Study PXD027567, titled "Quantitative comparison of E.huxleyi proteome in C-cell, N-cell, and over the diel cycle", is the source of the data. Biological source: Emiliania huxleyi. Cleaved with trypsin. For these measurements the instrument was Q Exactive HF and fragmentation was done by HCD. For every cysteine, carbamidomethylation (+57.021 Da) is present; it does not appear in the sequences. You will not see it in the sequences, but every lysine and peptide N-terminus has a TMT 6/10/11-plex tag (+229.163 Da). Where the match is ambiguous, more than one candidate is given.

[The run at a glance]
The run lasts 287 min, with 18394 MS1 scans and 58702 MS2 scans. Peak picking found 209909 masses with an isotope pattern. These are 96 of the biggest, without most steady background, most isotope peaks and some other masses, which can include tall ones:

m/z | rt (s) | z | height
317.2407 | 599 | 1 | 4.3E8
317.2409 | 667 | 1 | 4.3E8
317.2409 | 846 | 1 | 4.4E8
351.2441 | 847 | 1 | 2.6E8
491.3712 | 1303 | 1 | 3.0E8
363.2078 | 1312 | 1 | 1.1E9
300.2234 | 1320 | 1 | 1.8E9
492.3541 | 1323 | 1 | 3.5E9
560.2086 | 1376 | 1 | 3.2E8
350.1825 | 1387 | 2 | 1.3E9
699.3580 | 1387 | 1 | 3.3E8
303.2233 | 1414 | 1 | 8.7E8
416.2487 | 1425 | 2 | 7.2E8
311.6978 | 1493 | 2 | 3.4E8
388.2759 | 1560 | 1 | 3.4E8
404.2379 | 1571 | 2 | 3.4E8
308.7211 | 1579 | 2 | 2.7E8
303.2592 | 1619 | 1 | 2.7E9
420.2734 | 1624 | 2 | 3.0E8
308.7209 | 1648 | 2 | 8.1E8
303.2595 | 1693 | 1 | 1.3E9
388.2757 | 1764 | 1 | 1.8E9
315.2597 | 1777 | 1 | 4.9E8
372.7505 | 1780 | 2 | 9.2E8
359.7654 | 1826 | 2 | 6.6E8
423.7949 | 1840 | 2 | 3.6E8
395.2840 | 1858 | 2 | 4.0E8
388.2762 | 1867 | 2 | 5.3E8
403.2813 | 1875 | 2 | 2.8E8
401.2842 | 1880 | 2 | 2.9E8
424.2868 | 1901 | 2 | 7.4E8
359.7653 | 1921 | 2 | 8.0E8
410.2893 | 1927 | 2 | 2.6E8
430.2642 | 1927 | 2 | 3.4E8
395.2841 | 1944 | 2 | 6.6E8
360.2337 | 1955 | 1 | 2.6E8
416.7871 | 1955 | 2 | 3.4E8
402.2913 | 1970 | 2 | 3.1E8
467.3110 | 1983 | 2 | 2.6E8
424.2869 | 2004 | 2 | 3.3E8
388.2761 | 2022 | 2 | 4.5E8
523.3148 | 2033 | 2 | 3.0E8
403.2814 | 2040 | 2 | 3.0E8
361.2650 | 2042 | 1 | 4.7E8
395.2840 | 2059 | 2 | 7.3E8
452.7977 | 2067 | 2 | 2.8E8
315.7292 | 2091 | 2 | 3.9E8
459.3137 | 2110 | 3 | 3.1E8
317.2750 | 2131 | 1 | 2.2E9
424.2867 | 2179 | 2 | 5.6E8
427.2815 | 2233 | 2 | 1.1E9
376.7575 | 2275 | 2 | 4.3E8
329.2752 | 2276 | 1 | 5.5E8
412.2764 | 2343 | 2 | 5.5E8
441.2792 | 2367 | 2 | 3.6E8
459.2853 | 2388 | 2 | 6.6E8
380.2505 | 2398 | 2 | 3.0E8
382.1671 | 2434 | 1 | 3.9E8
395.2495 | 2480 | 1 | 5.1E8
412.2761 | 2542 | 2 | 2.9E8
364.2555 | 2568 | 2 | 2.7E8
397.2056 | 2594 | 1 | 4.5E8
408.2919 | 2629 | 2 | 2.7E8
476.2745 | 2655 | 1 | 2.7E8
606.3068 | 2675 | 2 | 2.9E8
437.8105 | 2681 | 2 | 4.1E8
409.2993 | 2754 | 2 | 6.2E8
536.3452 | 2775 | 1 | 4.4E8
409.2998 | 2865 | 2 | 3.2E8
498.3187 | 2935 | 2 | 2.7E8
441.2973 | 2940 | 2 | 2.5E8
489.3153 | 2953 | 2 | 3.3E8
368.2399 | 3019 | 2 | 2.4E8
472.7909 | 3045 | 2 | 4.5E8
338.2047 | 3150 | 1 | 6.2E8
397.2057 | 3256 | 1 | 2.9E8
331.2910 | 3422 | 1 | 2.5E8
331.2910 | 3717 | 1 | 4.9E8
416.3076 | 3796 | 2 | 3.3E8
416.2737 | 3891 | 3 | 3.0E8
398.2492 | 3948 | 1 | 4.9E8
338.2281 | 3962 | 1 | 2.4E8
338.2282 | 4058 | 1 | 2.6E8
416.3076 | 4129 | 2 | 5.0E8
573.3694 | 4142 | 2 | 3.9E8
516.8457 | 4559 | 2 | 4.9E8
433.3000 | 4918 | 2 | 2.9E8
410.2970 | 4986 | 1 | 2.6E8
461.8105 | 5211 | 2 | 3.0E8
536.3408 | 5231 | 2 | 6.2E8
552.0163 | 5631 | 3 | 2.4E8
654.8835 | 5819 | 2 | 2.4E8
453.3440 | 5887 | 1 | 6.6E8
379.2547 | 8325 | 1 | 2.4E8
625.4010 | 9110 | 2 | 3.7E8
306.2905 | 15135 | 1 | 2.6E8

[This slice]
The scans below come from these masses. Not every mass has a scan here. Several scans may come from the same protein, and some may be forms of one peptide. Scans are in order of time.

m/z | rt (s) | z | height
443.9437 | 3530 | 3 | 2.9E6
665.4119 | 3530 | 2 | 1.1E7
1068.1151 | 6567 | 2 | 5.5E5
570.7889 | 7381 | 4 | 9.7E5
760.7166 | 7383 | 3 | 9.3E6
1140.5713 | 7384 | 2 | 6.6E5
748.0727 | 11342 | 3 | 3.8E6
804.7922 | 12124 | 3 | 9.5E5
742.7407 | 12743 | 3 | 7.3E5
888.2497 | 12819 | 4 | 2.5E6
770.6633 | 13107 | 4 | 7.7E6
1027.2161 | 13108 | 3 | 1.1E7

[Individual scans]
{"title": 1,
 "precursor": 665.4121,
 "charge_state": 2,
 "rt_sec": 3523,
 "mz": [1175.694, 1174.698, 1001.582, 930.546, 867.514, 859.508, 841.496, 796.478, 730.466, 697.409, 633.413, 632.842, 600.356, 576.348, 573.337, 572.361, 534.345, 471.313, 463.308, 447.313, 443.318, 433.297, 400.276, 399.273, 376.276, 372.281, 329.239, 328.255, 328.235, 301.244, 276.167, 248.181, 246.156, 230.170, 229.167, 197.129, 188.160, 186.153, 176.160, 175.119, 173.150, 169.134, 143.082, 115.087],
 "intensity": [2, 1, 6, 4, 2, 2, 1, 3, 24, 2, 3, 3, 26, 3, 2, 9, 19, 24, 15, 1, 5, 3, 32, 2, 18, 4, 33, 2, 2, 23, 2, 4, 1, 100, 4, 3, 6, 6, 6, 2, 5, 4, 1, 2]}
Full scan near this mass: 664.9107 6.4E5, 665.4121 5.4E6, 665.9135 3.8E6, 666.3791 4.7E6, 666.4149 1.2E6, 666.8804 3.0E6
Potential peptides:
* VAAEPVASK 99%
Identified fragments: 376.28: y(1)+ +K, 463.31: y(2)+ +S, 534.35: y(3)+ +A, 633.41: y(4)+ +V, 730.47: y(5)+ +P, 859.51: y(6)+ +E, 930.55: y(7)+ +A, 1001.58: y(8)+ +A, 329.24: b(1)+ +V, 400.28: b(2)+ +A, 471.31: b(3)+ +A, 600.36: b(4)+ +E, 697.41: b(5)+ +P, 796.48: b(6)+ +V, 867.51: b(7)+ +A, 841.50: y(6)-H2O+, 301.24: a(1)+, 372.28: a(2)+, 443.32: a(3)+, 572.36: a(4)+, 115.09: int AA-CO, 143.08: int AA, 169.13: int PV-CO, 197.13: int PV, 230.17: tag ion

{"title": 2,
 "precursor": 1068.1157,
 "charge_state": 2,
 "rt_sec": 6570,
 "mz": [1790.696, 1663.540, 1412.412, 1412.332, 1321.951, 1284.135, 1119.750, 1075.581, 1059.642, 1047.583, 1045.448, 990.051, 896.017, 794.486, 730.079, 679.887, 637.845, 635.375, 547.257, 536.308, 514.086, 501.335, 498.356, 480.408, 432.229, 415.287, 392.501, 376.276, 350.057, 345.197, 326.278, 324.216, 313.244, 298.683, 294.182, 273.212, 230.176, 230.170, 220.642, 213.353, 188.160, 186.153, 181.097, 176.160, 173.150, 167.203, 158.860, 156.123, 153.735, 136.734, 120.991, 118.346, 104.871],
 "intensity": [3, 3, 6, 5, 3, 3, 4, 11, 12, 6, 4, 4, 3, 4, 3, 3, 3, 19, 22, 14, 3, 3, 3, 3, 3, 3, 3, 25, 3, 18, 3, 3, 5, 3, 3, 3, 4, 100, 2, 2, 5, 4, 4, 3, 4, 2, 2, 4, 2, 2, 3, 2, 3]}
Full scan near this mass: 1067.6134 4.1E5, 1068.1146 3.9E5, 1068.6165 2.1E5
Potential peptides: no peptide assigned

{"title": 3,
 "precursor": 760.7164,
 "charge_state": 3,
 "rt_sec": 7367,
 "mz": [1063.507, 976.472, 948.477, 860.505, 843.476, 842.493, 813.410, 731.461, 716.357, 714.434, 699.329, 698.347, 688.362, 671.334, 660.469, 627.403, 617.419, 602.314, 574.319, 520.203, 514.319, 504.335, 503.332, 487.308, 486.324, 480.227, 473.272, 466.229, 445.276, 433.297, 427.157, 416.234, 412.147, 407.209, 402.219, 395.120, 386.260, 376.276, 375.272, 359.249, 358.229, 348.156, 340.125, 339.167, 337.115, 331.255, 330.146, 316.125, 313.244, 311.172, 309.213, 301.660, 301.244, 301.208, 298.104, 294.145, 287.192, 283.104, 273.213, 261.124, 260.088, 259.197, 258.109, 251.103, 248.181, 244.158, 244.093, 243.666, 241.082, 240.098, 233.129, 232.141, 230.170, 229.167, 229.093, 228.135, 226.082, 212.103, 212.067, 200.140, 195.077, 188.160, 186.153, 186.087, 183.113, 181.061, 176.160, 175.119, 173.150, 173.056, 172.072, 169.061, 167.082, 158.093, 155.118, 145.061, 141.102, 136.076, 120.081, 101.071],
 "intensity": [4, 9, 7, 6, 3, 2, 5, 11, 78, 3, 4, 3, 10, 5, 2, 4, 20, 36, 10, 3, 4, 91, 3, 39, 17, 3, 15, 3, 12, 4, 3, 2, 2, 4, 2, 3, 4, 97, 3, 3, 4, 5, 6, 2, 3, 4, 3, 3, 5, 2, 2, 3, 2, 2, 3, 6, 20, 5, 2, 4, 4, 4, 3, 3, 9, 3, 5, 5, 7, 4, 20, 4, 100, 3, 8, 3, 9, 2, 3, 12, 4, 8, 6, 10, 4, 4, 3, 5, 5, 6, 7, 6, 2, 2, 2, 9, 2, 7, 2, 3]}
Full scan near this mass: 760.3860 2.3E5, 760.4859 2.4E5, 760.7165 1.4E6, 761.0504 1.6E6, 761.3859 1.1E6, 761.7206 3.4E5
Potential peptides:
* GWENPYSGDGQENIQK 99%
Identified fragments: 376.28: y(1)+ +K, 504.34: y(2)+ +Q, 617.42: y(3)+ +I, 309.21: y(3)++, 731.46: y(4)+ +N, 860.51: y(5)+ +E, 287.19: b(1)+ +G, 473.27: b(2)+ +W, 602.31: b(3)+ +E, 716.36: b(4)+ +N, 813.41: b(5)+ +P, 976.47: b(6)+ +Y, 1063.51: b(7)+ +S, 359.25: y(1)-NH3+, 486.32: y(2)-H2O+, 487.31: y(2)-NH3+, 244.16: y(2)-NH3++, 714.43: y(4)-NH3+, 842.49: y(5)-H2O+, 843.48: y(5)-NH3+, 698.35: b(4)-H2O+, 699.33: b(4)-NH3+, 259.20: a(1)+, 445.28: a(2)+, 574.32: a(3)+, 688.36: a(4)+, 948.48: a(6)+, 145.06: int SG, 158.09: int GQ-CO, 173.06: int GD, 186.09: int GQ, 200.14: int NI-CO, 212.10: int NP, 226.08: int EN-H2O, 228.14: int NI, 233.13: int PY-CO, 240.10: int QE-H2O, 244.09: int EN, 251.10: int YS, 258.11: int QE, 260.09: int SGD, 261.12: int PY, 330.15: int PYS-H2O, 348.16: int PYS, 520.20: int PYSGD, 101.07: imm. Q, 136.08: imm. Y, 230.17: tag ion

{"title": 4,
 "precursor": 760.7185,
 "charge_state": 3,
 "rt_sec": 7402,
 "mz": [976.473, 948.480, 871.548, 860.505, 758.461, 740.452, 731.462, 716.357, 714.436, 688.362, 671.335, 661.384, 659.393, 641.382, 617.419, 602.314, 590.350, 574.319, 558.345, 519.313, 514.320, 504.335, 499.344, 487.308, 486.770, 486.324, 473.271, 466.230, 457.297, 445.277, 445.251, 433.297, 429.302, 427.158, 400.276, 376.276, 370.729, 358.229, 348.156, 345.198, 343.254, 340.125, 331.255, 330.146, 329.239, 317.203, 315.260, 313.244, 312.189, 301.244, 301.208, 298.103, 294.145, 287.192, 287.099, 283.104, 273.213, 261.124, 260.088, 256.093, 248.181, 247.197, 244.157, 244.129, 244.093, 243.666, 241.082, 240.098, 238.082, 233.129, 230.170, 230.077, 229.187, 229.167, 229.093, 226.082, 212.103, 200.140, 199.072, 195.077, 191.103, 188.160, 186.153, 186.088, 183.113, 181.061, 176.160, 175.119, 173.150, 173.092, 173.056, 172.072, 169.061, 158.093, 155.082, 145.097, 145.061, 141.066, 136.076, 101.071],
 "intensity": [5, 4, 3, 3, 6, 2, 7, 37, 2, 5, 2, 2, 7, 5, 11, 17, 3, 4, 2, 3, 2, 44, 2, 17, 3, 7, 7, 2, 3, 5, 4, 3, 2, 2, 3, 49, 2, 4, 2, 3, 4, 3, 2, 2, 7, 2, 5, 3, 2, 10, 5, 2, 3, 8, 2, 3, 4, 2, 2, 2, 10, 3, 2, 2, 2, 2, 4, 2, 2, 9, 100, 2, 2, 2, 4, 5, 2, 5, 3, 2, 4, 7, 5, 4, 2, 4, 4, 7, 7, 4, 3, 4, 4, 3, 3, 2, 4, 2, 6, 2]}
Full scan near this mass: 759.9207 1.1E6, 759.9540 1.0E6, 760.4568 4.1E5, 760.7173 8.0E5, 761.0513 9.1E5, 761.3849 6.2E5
Same precursor as scan 3. Shared peaks include that scan's b(3)+, b(4)+, b(6)+, y(1)+, y(2)+, y(3)+, y(4)+ and y(5)+.
Potential peptides:
* GWENPYSGDGQENIQK 99%
Identified fragments: 376.28: y(1)+ +K, 504.34: y(2)+ +Q, 617.42: y(3)+ +I, 731.46: y(4)+ +N, 860.51: y(5)+ +E, 287.19: b(1)+ +G, 473.27: b(2)+ +W, 602.31: b(3)+ +E, 716.36: b(4)+ +N, 976.47: b(6)+ +PY, 486.32: y(2)-H2O+, 487.31: y(2)-NH3+, 244.16: y(2)-NH3++, 714.44: y(4)-NH3+, 445.28: a(2)+, 574.32: a(3)+, 688.36: a(4)+, 948.48: a(6)+, 230.08: int GDG, 260.09: int SGD, 330.15: int PYS-H2O, 348.16: int PYS, 101.07: imm. Q, 136.08: imm. Y, 230.17: tag ion

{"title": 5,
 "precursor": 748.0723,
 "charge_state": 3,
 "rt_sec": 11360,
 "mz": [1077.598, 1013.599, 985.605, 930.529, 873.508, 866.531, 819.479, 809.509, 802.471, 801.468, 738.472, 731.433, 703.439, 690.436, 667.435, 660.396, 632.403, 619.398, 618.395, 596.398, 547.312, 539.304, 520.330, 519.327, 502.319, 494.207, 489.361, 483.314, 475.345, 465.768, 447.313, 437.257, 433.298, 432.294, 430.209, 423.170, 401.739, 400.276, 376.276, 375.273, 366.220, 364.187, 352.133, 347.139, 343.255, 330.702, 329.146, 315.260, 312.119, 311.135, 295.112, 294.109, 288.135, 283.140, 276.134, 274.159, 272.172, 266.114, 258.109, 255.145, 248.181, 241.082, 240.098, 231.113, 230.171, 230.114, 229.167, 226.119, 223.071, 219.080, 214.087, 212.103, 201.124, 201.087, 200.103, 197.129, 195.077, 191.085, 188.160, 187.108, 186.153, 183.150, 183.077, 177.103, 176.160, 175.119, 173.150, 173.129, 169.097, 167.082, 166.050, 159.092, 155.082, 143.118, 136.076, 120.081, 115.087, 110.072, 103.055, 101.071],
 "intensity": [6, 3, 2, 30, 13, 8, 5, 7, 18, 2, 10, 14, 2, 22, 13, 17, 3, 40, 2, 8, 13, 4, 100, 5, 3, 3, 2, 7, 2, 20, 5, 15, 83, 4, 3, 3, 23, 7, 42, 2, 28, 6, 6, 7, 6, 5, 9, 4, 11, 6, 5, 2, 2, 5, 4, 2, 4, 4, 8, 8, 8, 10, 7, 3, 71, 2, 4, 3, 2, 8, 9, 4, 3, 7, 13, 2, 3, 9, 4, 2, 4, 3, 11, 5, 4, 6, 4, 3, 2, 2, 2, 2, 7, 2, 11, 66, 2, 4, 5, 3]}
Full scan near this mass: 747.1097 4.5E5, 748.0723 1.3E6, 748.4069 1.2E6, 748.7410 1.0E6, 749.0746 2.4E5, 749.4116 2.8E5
Potential peptides:
* LGM[Oxidation]LAAAGFM[Oxidation]AQEAVSGK 99%
Identified fragments: 376.28: y(1)+ +K, 433.30: y(2)+ +G, 520.33: y(3)+ +S, 619.40: y(4)+ +V, 690.44: y(5)+ +A, 819.48: y(6)+ +E, 343.26: b(1)+ +L, 400.28: b(2)+ +G, 547.31: b(3)+ +M[Oxidation], 660.40: b(4)+ +L, 731.43: b(5)+ +A, 802.47: b(6)+ +A, 873.51: b(7)+ +A, 930.53: b(8)+ +G, 1077.60: b(9)+ +F, 502.32: y(3)-H2O+, 801.47: y(6)-H2O+, 483.31: b(3)-CH4SO+, 596.40: b(4)-CH4SO+, 667.44: b(5)-CH4SO+, 738.47: b(6)-CH4SO+, 809.51: b(7)-CH4SO+, 866.53: b(8)-CH4SO+, 1013.60: b(9)-CH4SO+, 315.26: a(1)+, 632.40: a(4)+, 703.44: a(5)+, 169.10: int VS-H2O, 183.08: int EA-H2O, 187.11: int VS, 191.09: int M[Oxidation]A-CO, 200.10: int AQ, 201.09: int EA, 219.08: int M[Oxidation]A, 230.11: int QE-CO, 240.10: int QE-H2O, 258.11: int QE, 276.13: int AGF, 295.11: int FM[Oxidation], 311.14: int AQE-H2O, 329.15: int AQE, 347.14: int M[Oxidation]AQ, 352.13: int GFM[Oxidation], 423.17: int AGFM[Oxidation], 494.21: int FM[Oxidation]AQ, 101.07: imm. Q, 120.08: imm. F, 230.17: tag ion

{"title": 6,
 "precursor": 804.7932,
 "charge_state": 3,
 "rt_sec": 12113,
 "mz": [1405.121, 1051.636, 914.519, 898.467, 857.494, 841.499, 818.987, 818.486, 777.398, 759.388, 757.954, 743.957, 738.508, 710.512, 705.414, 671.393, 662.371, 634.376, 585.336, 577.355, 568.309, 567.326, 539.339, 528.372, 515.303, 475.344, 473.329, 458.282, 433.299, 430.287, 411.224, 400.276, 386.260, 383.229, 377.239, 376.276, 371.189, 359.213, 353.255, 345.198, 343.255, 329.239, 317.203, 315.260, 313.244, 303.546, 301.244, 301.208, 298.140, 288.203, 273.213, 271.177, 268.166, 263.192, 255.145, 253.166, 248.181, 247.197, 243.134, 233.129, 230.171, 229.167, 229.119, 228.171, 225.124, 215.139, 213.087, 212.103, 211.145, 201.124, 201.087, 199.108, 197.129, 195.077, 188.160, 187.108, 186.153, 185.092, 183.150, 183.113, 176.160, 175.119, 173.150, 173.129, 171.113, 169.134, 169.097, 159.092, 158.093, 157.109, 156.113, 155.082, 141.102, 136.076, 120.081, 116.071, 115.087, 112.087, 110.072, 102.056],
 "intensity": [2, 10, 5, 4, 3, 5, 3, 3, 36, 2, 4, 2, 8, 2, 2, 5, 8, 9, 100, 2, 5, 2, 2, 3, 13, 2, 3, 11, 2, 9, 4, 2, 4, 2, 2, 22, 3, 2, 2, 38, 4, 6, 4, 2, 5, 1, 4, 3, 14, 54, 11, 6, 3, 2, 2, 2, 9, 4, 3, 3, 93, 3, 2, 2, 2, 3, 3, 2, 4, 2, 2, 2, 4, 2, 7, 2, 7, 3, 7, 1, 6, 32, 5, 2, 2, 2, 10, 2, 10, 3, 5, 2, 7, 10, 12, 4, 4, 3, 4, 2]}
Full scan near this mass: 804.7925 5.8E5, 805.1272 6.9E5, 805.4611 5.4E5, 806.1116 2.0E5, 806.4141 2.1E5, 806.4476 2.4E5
Potential peptides:
* DLGFDPLGLKPTDPAELR 99%
Identified fragments: 175.12: y(1)+ +R, 288.20: y(2)+ +L, 585.34: y(5)+ +PAE, 898.47: y(8)+ +PTD, 818.49: y(13)++, 345.20: b(1)+ +D, 458.28: b(2)+ +L, 515.30: b(3)+ +G, 662.37: b(4)+ +F, 777.40: b(5)+ +D, 757.95: b(10)++, 914.52: b(13)++ +PTD, 157.11: y(1)-H2O+, 158.09: y(1)-NH3+, 271.18: y(2)-NH3+, 567.33: y(5)-H2O+, 568.31: y(5)-NH3+, 759.39: b(5)-H2O+, 317.20: a(1)+, 430.29: a(2)+, 634.38: a(4)+, 141.10: int PA-CO, 169.10: int PA, 171.11: int LG, 183.15: int PL-CO, 185.09: int DP-CO, 199.11: int PT, 201.09: int AE, 211.15: int PL, 213.09: int DP, 215.14: int EL-CO, 225.12: int EL-H2O, 243.13: int EL, 268.17: int PLG, 298.14: int PAE, 411.22: int PAEL, 528.37: int GLK, 671.39: int KPTD, 738.51: int PLGLK, 102.06: imm. E, 112.09: imm. R-NH3, 120.08: imm. F, 230.17: tag ion, 818.99: y(13)++ M+1

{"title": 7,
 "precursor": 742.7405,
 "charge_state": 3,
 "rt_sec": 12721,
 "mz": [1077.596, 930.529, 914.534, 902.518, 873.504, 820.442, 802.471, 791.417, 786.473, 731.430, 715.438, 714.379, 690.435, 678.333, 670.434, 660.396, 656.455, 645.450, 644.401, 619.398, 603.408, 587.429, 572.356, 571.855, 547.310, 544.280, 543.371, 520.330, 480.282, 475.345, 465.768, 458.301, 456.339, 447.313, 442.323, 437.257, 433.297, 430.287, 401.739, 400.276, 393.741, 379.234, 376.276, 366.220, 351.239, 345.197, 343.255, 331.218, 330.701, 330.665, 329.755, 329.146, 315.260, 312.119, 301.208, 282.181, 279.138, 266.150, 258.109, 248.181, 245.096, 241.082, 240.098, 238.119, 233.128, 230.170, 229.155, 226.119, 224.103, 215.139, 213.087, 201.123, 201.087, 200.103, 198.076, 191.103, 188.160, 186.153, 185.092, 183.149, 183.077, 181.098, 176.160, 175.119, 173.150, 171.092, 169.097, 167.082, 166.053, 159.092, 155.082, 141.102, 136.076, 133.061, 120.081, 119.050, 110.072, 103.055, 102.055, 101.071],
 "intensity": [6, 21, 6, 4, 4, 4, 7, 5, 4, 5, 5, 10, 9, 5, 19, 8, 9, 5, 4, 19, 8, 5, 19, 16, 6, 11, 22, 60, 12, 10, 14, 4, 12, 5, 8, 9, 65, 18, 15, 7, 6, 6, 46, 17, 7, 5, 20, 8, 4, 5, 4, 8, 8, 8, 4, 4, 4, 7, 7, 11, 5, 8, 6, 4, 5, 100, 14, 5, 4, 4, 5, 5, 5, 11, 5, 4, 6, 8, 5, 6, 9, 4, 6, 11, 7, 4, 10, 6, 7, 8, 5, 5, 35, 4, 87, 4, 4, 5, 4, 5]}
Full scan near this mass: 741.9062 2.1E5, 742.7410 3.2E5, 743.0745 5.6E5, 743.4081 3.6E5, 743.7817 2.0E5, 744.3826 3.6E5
Against scan 5, this peptide measures about 16.00 Da lighter. Recurring here: that scan's b(7)+, b(8)+, b(9)+, y(1)+, y(2)+, y(3)+, y(4)+ and y(5)+.
Potential peptides:
* LGM[Oxidation]LAAAGFMAQEAVSGK 99%
Identified fragments: 376.28: y(1)+ +K, 433.30: y(2)+ +G, 520.33: y(3)+ +S, 619.40: y(4)+ +V, 690.44: y(5)+ +A, 343.26: b(1)+ +L, 400.28: b(2)+ +G, 547.31: b(3)+ +M[Oxidation], 660.40: b(4)+ +L, 731.43: b(5)+ +A, 802.47: b(6)+ +A, 873.50: b(7)+ +A, 930.53: b(8)+ +G, 1077.60: b(9)+ +F, 315.26: a(1)+, 200.10: int AAG, 329.15: int AQE, 101.07: imm. Q, 102.06: imm. E, 120.08: imm. F, 230.17: tag ion

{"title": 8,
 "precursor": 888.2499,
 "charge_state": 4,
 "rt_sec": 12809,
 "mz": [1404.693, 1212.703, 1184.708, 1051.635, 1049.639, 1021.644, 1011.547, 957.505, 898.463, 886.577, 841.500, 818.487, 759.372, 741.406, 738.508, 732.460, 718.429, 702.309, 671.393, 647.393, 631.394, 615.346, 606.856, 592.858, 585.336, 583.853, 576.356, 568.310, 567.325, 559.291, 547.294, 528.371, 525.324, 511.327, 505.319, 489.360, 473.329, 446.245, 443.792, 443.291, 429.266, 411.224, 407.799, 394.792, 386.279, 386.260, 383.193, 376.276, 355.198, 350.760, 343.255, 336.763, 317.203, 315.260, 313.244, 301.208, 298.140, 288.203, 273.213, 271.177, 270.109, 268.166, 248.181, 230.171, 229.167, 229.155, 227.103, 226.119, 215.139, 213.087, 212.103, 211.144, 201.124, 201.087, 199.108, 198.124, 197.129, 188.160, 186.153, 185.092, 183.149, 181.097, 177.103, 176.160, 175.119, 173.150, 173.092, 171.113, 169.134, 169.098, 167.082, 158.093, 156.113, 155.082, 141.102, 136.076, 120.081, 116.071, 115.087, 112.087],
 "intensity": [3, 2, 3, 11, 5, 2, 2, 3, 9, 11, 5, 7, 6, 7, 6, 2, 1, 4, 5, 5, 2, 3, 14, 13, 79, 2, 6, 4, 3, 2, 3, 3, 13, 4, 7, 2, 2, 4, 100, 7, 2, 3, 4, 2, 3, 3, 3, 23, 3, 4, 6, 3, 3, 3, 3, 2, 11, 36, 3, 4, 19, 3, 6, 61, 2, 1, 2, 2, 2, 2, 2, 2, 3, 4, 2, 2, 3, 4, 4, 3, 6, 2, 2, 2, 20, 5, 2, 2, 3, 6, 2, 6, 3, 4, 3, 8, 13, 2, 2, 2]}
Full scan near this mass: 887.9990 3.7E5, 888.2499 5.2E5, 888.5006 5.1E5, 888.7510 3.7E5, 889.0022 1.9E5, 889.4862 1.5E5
Potential peptides:
* LKADYYPGDLGFDPLGLKPTDPAELR isolated at M+1 90%
Identified fragments: 175.12: y(1)+ +R, 288.20: y(2)+ +L, 585.34: y(5)+ +PAE, 898.46: y(8)+ +PTD, 818.49: y(13)++, 343.26: b(1)+ +L, 350.76: b(2)++ +K, 386.28: b(3)++ +A, 886.58: b(4)+ +D, 443.79: b(4)++, 1049.64: b(5)+ +Y, 525.32: b(5)++, 1212.70: b(6)+ +Y, 606.86: b(6)++, 741.41: b(9)++ +PGD, 957.51: b(13)++, 158.09: y(1)-NH3+, 271.18: y(2)-NH3+, 567.33: y(5)-H2O+, 568.31: y(5)-NH3+, 315.26: a(1)+, 1021.64: a(5)+, 1184.71: a(6)+, 141.10: int PA-CO, 155.08: int PG, 169.10: int PA, 171.11: int LG, 173.09: int AE-CO, 181.10: int PT-H2O, 183.15: int PL-CO, 185.09: int DP-CO, 199.11: int PT, 201.09: int AE, 211.14: int PL, 213.09: int DP, 268.17: int PLG, 270.11: int PGD, 298.14: int PAE, 383.19: int PGDL, 411.22: int PAEL, 528.37: int GLK, 671.39: int KPTD, 738.51: int PLGLK, 112.09: imm. R-NH3, 120.08: imm. F, 136.08: imm. Y, 230.17: tag ion

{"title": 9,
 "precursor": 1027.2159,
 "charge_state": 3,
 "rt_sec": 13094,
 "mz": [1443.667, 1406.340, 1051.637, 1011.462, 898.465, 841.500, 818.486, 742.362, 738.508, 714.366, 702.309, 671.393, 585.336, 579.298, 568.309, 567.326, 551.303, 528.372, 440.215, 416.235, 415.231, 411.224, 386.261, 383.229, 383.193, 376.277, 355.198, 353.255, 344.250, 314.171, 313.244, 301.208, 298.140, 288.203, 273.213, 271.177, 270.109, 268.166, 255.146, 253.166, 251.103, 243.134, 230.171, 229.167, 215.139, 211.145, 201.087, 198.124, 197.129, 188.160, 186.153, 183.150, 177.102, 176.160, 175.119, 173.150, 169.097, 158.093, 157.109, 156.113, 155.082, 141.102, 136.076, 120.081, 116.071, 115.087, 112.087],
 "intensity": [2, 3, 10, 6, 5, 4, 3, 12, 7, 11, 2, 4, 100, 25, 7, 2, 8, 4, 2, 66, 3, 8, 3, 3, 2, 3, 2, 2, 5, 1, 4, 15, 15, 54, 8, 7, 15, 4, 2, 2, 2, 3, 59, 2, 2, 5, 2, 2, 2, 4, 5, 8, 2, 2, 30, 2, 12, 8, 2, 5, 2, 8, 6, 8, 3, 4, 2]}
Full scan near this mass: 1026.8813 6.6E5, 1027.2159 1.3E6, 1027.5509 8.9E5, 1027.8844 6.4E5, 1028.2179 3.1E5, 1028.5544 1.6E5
Potential peptides:
* ADYYPGDLGFDPLGLKPTDPAELR isolated at M+1 90%
Identified fragments: 175.12: y(1)+ +R, 288.20: y(2)+ +L, 585.34: y(5)+ +PAE, 898.47: y(8)+ +PTD, 818.49: y(13)++, 301.21: b(1)+ +A, 416.24: b(2)+ +D, 579.30: b(3)+ +Y, 742.36: b(4)+ +Y, 1011.46: b(7)+ +PGD, 1443.67: b(11)+, 157.11: y(1)-H2O+, 158.09: y(1)-NH3+, 271.18: y(2)-NH3+, 567.33: y(5)-H2O+, 568.31: y(5)-NH3+, 273.21: a(1)+, 551.30: a(3)+, 714.37: a(4)+, 141.10: int PA-CO, 155.08: int PG, 169.10: int PA, 183.15: int PL-CO, 201.09: int AE, 211.15: int PL, 215.14: int EL-CO, 243.13: int EL, 268.17: int PLG, 270.11: int PGD, 298.14: int PAE, 314.17: int AEL, 383.19: int PGDL, 411.22: int PAEL, 440.22: int PGDLG, 528.37: int GLK, 671.39: int KPTD, 738.51: int PLGLK, 112.09: imm. R-NH3, 120.08: imm. F, 136.08: imm. Y, 230.17: tag ion

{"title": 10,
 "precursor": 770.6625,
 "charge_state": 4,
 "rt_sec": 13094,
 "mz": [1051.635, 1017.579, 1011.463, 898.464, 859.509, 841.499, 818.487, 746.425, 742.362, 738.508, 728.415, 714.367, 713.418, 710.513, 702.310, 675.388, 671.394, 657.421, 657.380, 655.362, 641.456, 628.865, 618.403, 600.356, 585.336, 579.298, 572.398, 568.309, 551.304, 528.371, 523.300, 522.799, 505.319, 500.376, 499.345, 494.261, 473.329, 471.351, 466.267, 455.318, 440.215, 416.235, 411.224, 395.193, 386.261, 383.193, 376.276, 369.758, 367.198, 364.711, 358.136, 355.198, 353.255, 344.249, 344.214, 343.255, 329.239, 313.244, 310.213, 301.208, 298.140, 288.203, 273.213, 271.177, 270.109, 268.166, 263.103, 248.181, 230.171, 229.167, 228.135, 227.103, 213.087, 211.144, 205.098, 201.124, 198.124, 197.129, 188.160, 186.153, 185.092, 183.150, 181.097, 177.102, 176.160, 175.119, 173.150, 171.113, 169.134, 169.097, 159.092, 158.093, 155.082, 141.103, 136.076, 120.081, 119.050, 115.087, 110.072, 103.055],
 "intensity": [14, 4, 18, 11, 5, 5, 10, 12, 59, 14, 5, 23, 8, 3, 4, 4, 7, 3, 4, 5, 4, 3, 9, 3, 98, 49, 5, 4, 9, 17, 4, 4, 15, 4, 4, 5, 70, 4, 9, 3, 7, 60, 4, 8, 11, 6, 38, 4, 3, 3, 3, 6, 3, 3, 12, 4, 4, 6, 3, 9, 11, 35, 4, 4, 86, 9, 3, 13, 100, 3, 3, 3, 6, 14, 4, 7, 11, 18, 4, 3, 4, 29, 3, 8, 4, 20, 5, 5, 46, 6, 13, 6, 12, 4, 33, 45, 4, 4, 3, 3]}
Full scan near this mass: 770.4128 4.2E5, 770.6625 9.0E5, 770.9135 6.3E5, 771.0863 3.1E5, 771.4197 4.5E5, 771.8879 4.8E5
Potential peptides:
* ADYYPGDLGFDPLGLKPTDPAELR isolated at M+1 99%
Identified fragments: 175.12: y(1)+ +R, 288.20: y(2)+ +L, 585.34: y(5)+ +PAE, 898.46: y(8)+ +PTD, 713.42: y(11)++ +GLK, 818.49: y(13)++ +PL, 301.21: b(1)+ +A, 416.24: b(2)+ +D, 579.30: b(3)+ +Y, 742.36: b(4)+ +Y, 1011.46: b(7)+ +PGD, 158.09: y(1)-NH3+, 271.18: y(2)-NH3+, 568.31: y(5)-NH3+, 273.21: a(1)+, 551.30: a(3)+, 714.37: a(4)+, 268.17: int PLG, 270.11: int PGD, 298.14: int PAE, 383.19: int PGDL, 411.22: int PAEL, 440.22: int PGDLG, 528.37: int GLK, 641.46: int LGLK, 671.39: int KPTD, 738.51: int PLGLK, 120.08: imm. F, 136.08: imm. Y, 230.17: tag ion

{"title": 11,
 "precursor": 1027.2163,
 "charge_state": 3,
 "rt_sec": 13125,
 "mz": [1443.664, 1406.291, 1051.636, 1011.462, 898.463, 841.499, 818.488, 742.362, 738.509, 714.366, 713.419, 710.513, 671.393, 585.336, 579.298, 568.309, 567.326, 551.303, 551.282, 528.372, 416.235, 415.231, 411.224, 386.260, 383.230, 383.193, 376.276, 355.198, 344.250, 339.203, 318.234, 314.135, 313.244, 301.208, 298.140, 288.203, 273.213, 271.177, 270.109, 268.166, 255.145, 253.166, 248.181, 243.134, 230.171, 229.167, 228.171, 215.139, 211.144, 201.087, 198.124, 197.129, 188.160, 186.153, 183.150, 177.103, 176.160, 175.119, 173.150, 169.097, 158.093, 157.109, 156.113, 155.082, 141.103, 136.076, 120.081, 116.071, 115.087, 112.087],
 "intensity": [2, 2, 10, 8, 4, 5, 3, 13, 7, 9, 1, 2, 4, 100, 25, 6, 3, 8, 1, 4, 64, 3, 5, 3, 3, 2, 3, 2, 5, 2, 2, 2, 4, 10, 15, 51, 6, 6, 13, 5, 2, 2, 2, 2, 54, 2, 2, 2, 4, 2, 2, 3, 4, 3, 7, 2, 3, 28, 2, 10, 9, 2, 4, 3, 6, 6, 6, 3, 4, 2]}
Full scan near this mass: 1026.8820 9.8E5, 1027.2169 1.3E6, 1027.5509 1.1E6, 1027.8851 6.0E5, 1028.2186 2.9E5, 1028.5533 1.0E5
Potential peptides:
* ADYYPGDLGFDPLGLKPTDPAELR isolated at M+1 90%
Identified fragments: 175.12: y(1)+ +R, 288.20: y(2)+ +L, 585.34: y(5)+ +PAE, 898.46: y(8)+ +PTD, 713.42: y(11)++ +GLK, 818.49: y(13)++ +PL, 301.21: b(1)+ +A, 416.24: b(2)+ +D, 579.30: b(3)+ +Y, 742.36: b(4)+ +Y, 1011.46: b(7)+ +PGD, 1443.66: b(11)+, 157.11: y(1)-H2O+, 158.09: y(1)-NH3+, 271.18: y(2)-NH3+, 567.33: y(5)-H2O+, 568.31: y(5)-NH3+, 273.21: a(1)+, 551.30: a(3)+, 714.37: a(4)+, 141.10: int PA-CO, 155.08: int PG, 169.10: int PA, 183.15: int PL-CO, 201.09: int AE, 211.14: int PL, 215.14: int EL-CO, 243.13: int EL, 268.17: int PLG, 270.11: int PGD, 298.14: int PAE, 314.14: int PTD, 383.19: int PGDL, 411.22: int PAEL, 528.37: int GLK, 671.39: int KPTD, 738.51: int PLGLK, 112.09: imm. R-NH3, 120.08: imm. F, 136.08: imm. Y, 230.17: tag ion

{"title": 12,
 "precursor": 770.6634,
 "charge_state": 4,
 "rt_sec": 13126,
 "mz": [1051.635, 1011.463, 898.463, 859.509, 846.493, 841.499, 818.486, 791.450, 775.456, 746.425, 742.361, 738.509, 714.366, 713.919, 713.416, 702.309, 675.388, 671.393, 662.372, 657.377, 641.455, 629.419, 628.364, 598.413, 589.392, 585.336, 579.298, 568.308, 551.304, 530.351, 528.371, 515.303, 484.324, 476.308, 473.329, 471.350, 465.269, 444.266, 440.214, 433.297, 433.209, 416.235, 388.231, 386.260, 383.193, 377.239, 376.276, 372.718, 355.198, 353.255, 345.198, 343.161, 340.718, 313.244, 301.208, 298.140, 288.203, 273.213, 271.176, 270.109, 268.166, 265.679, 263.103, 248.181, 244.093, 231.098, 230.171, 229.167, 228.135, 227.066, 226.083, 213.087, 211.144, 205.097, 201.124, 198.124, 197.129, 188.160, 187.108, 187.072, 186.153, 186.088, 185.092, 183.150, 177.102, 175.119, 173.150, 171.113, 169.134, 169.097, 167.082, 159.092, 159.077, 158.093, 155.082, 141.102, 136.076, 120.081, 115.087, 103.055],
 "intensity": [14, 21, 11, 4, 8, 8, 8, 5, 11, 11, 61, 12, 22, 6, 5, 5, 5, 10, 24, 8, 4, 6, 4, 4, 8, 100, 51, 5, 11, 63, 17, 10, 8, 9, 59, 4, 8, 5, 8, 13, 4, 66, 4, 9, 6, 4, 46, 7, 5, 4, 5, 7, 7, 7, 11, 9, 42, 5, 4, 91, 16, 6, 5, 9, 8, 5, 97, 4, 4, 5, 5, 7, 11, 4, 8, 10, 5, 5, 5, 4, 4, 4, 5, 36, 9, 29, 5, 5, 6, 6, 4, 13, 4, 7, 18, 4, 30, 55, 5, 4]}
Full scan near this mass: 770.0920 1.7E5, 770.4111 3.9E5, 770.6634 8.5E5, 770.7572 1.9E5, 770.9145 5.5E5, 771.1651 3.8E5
Potential peptides:
* ADYYPGDLGFDPLGLKPTDPAELR isolated at M+1 99%
Identified fragments: 175.12: y(1)+ +R, 288.20: y(2)+ +L, 585.34: y(5)+ +PAE, 898.46: y(8)+ +PTD, 628.36: y(9)++ +K, 713.42: y(11)++ +GL, 818.49: y(13)++ +PL, 301.21: b(1)+ +A, 416.24: b(2)+ +D, 579.30: b(3)+ +Y, 742.36: b(4)+ +Y, 1011.46: b(7)+ +PGD, 158.09: y(1)-NH3+, 271.18: y(2)-NH3+, 568.31: y(5)-NH3+, 273.21: a(1)+, 551.30: a(3)+, 714.37: a(4)+, 268.17: int PLG, 270.11: int PGD, 298.14: int PAE, 343.16: int GDLG, 383.19: int PGDL, 433.21: int DLGF, 440.21: int PGDLG, 528.37: int GLK, 641.46: int LGLK, 671.39: int KPTD, 738.51: int PLGLK, 120.08: imm. F, 136.08: imm. Y, 230.17: tag ion, 713.92: y(11)++ M+1

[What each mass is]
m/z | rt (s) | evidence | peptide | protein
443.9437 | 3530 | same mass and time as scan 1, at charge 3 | VAAEPVASK | Lhcf40
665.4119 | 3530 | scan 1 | VAAEPVASK | Lhcf40
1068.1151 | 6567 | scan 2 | not assigned | -
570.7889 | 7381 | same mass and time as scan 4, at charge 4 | GWENPYSGDGQENIQK | Lhcf40
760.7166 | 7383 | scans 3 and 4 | GWENPYSGDGQENIQK | Lhcf40
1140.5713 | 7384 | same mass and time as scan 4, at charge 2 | GWENPYSGDGQENIQK | Lhcf40
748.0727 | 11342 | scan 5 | LGM[Oxidation]LAAAGFM[Oxidation]AQEAVSGK | Lhcf40
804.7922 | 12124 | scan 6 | DLGFDPLGLKPTDPAELR | Lhcf40
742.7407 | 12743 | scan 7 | LGM[Oxidation]LAAAGFMAQEAVSGK | Lhcf40
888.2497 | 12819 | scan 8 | LKADYYPGDLGFDPLGLKPTDPAELR isolated at M+1 | Lhcf40
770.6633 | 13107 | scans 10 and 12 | ADYYPGDLGFDPLGLKPTDPAELR isolated at M+1 | Lhcf40
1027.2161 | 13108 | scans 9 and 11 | ADYYPGDLGFDPLGLKPTDPAELR isolated at M+1 | Lhcf40

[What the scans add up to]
- Scans 1, 3, 4, 5, 6, 7, 8, 9, 10, 11 and 12: 6 peptides of Light harvesting protein (Lhcf40, R1EIV2). These scans cover residues 24-32, 131-172 and 184-201 of its 235 residues.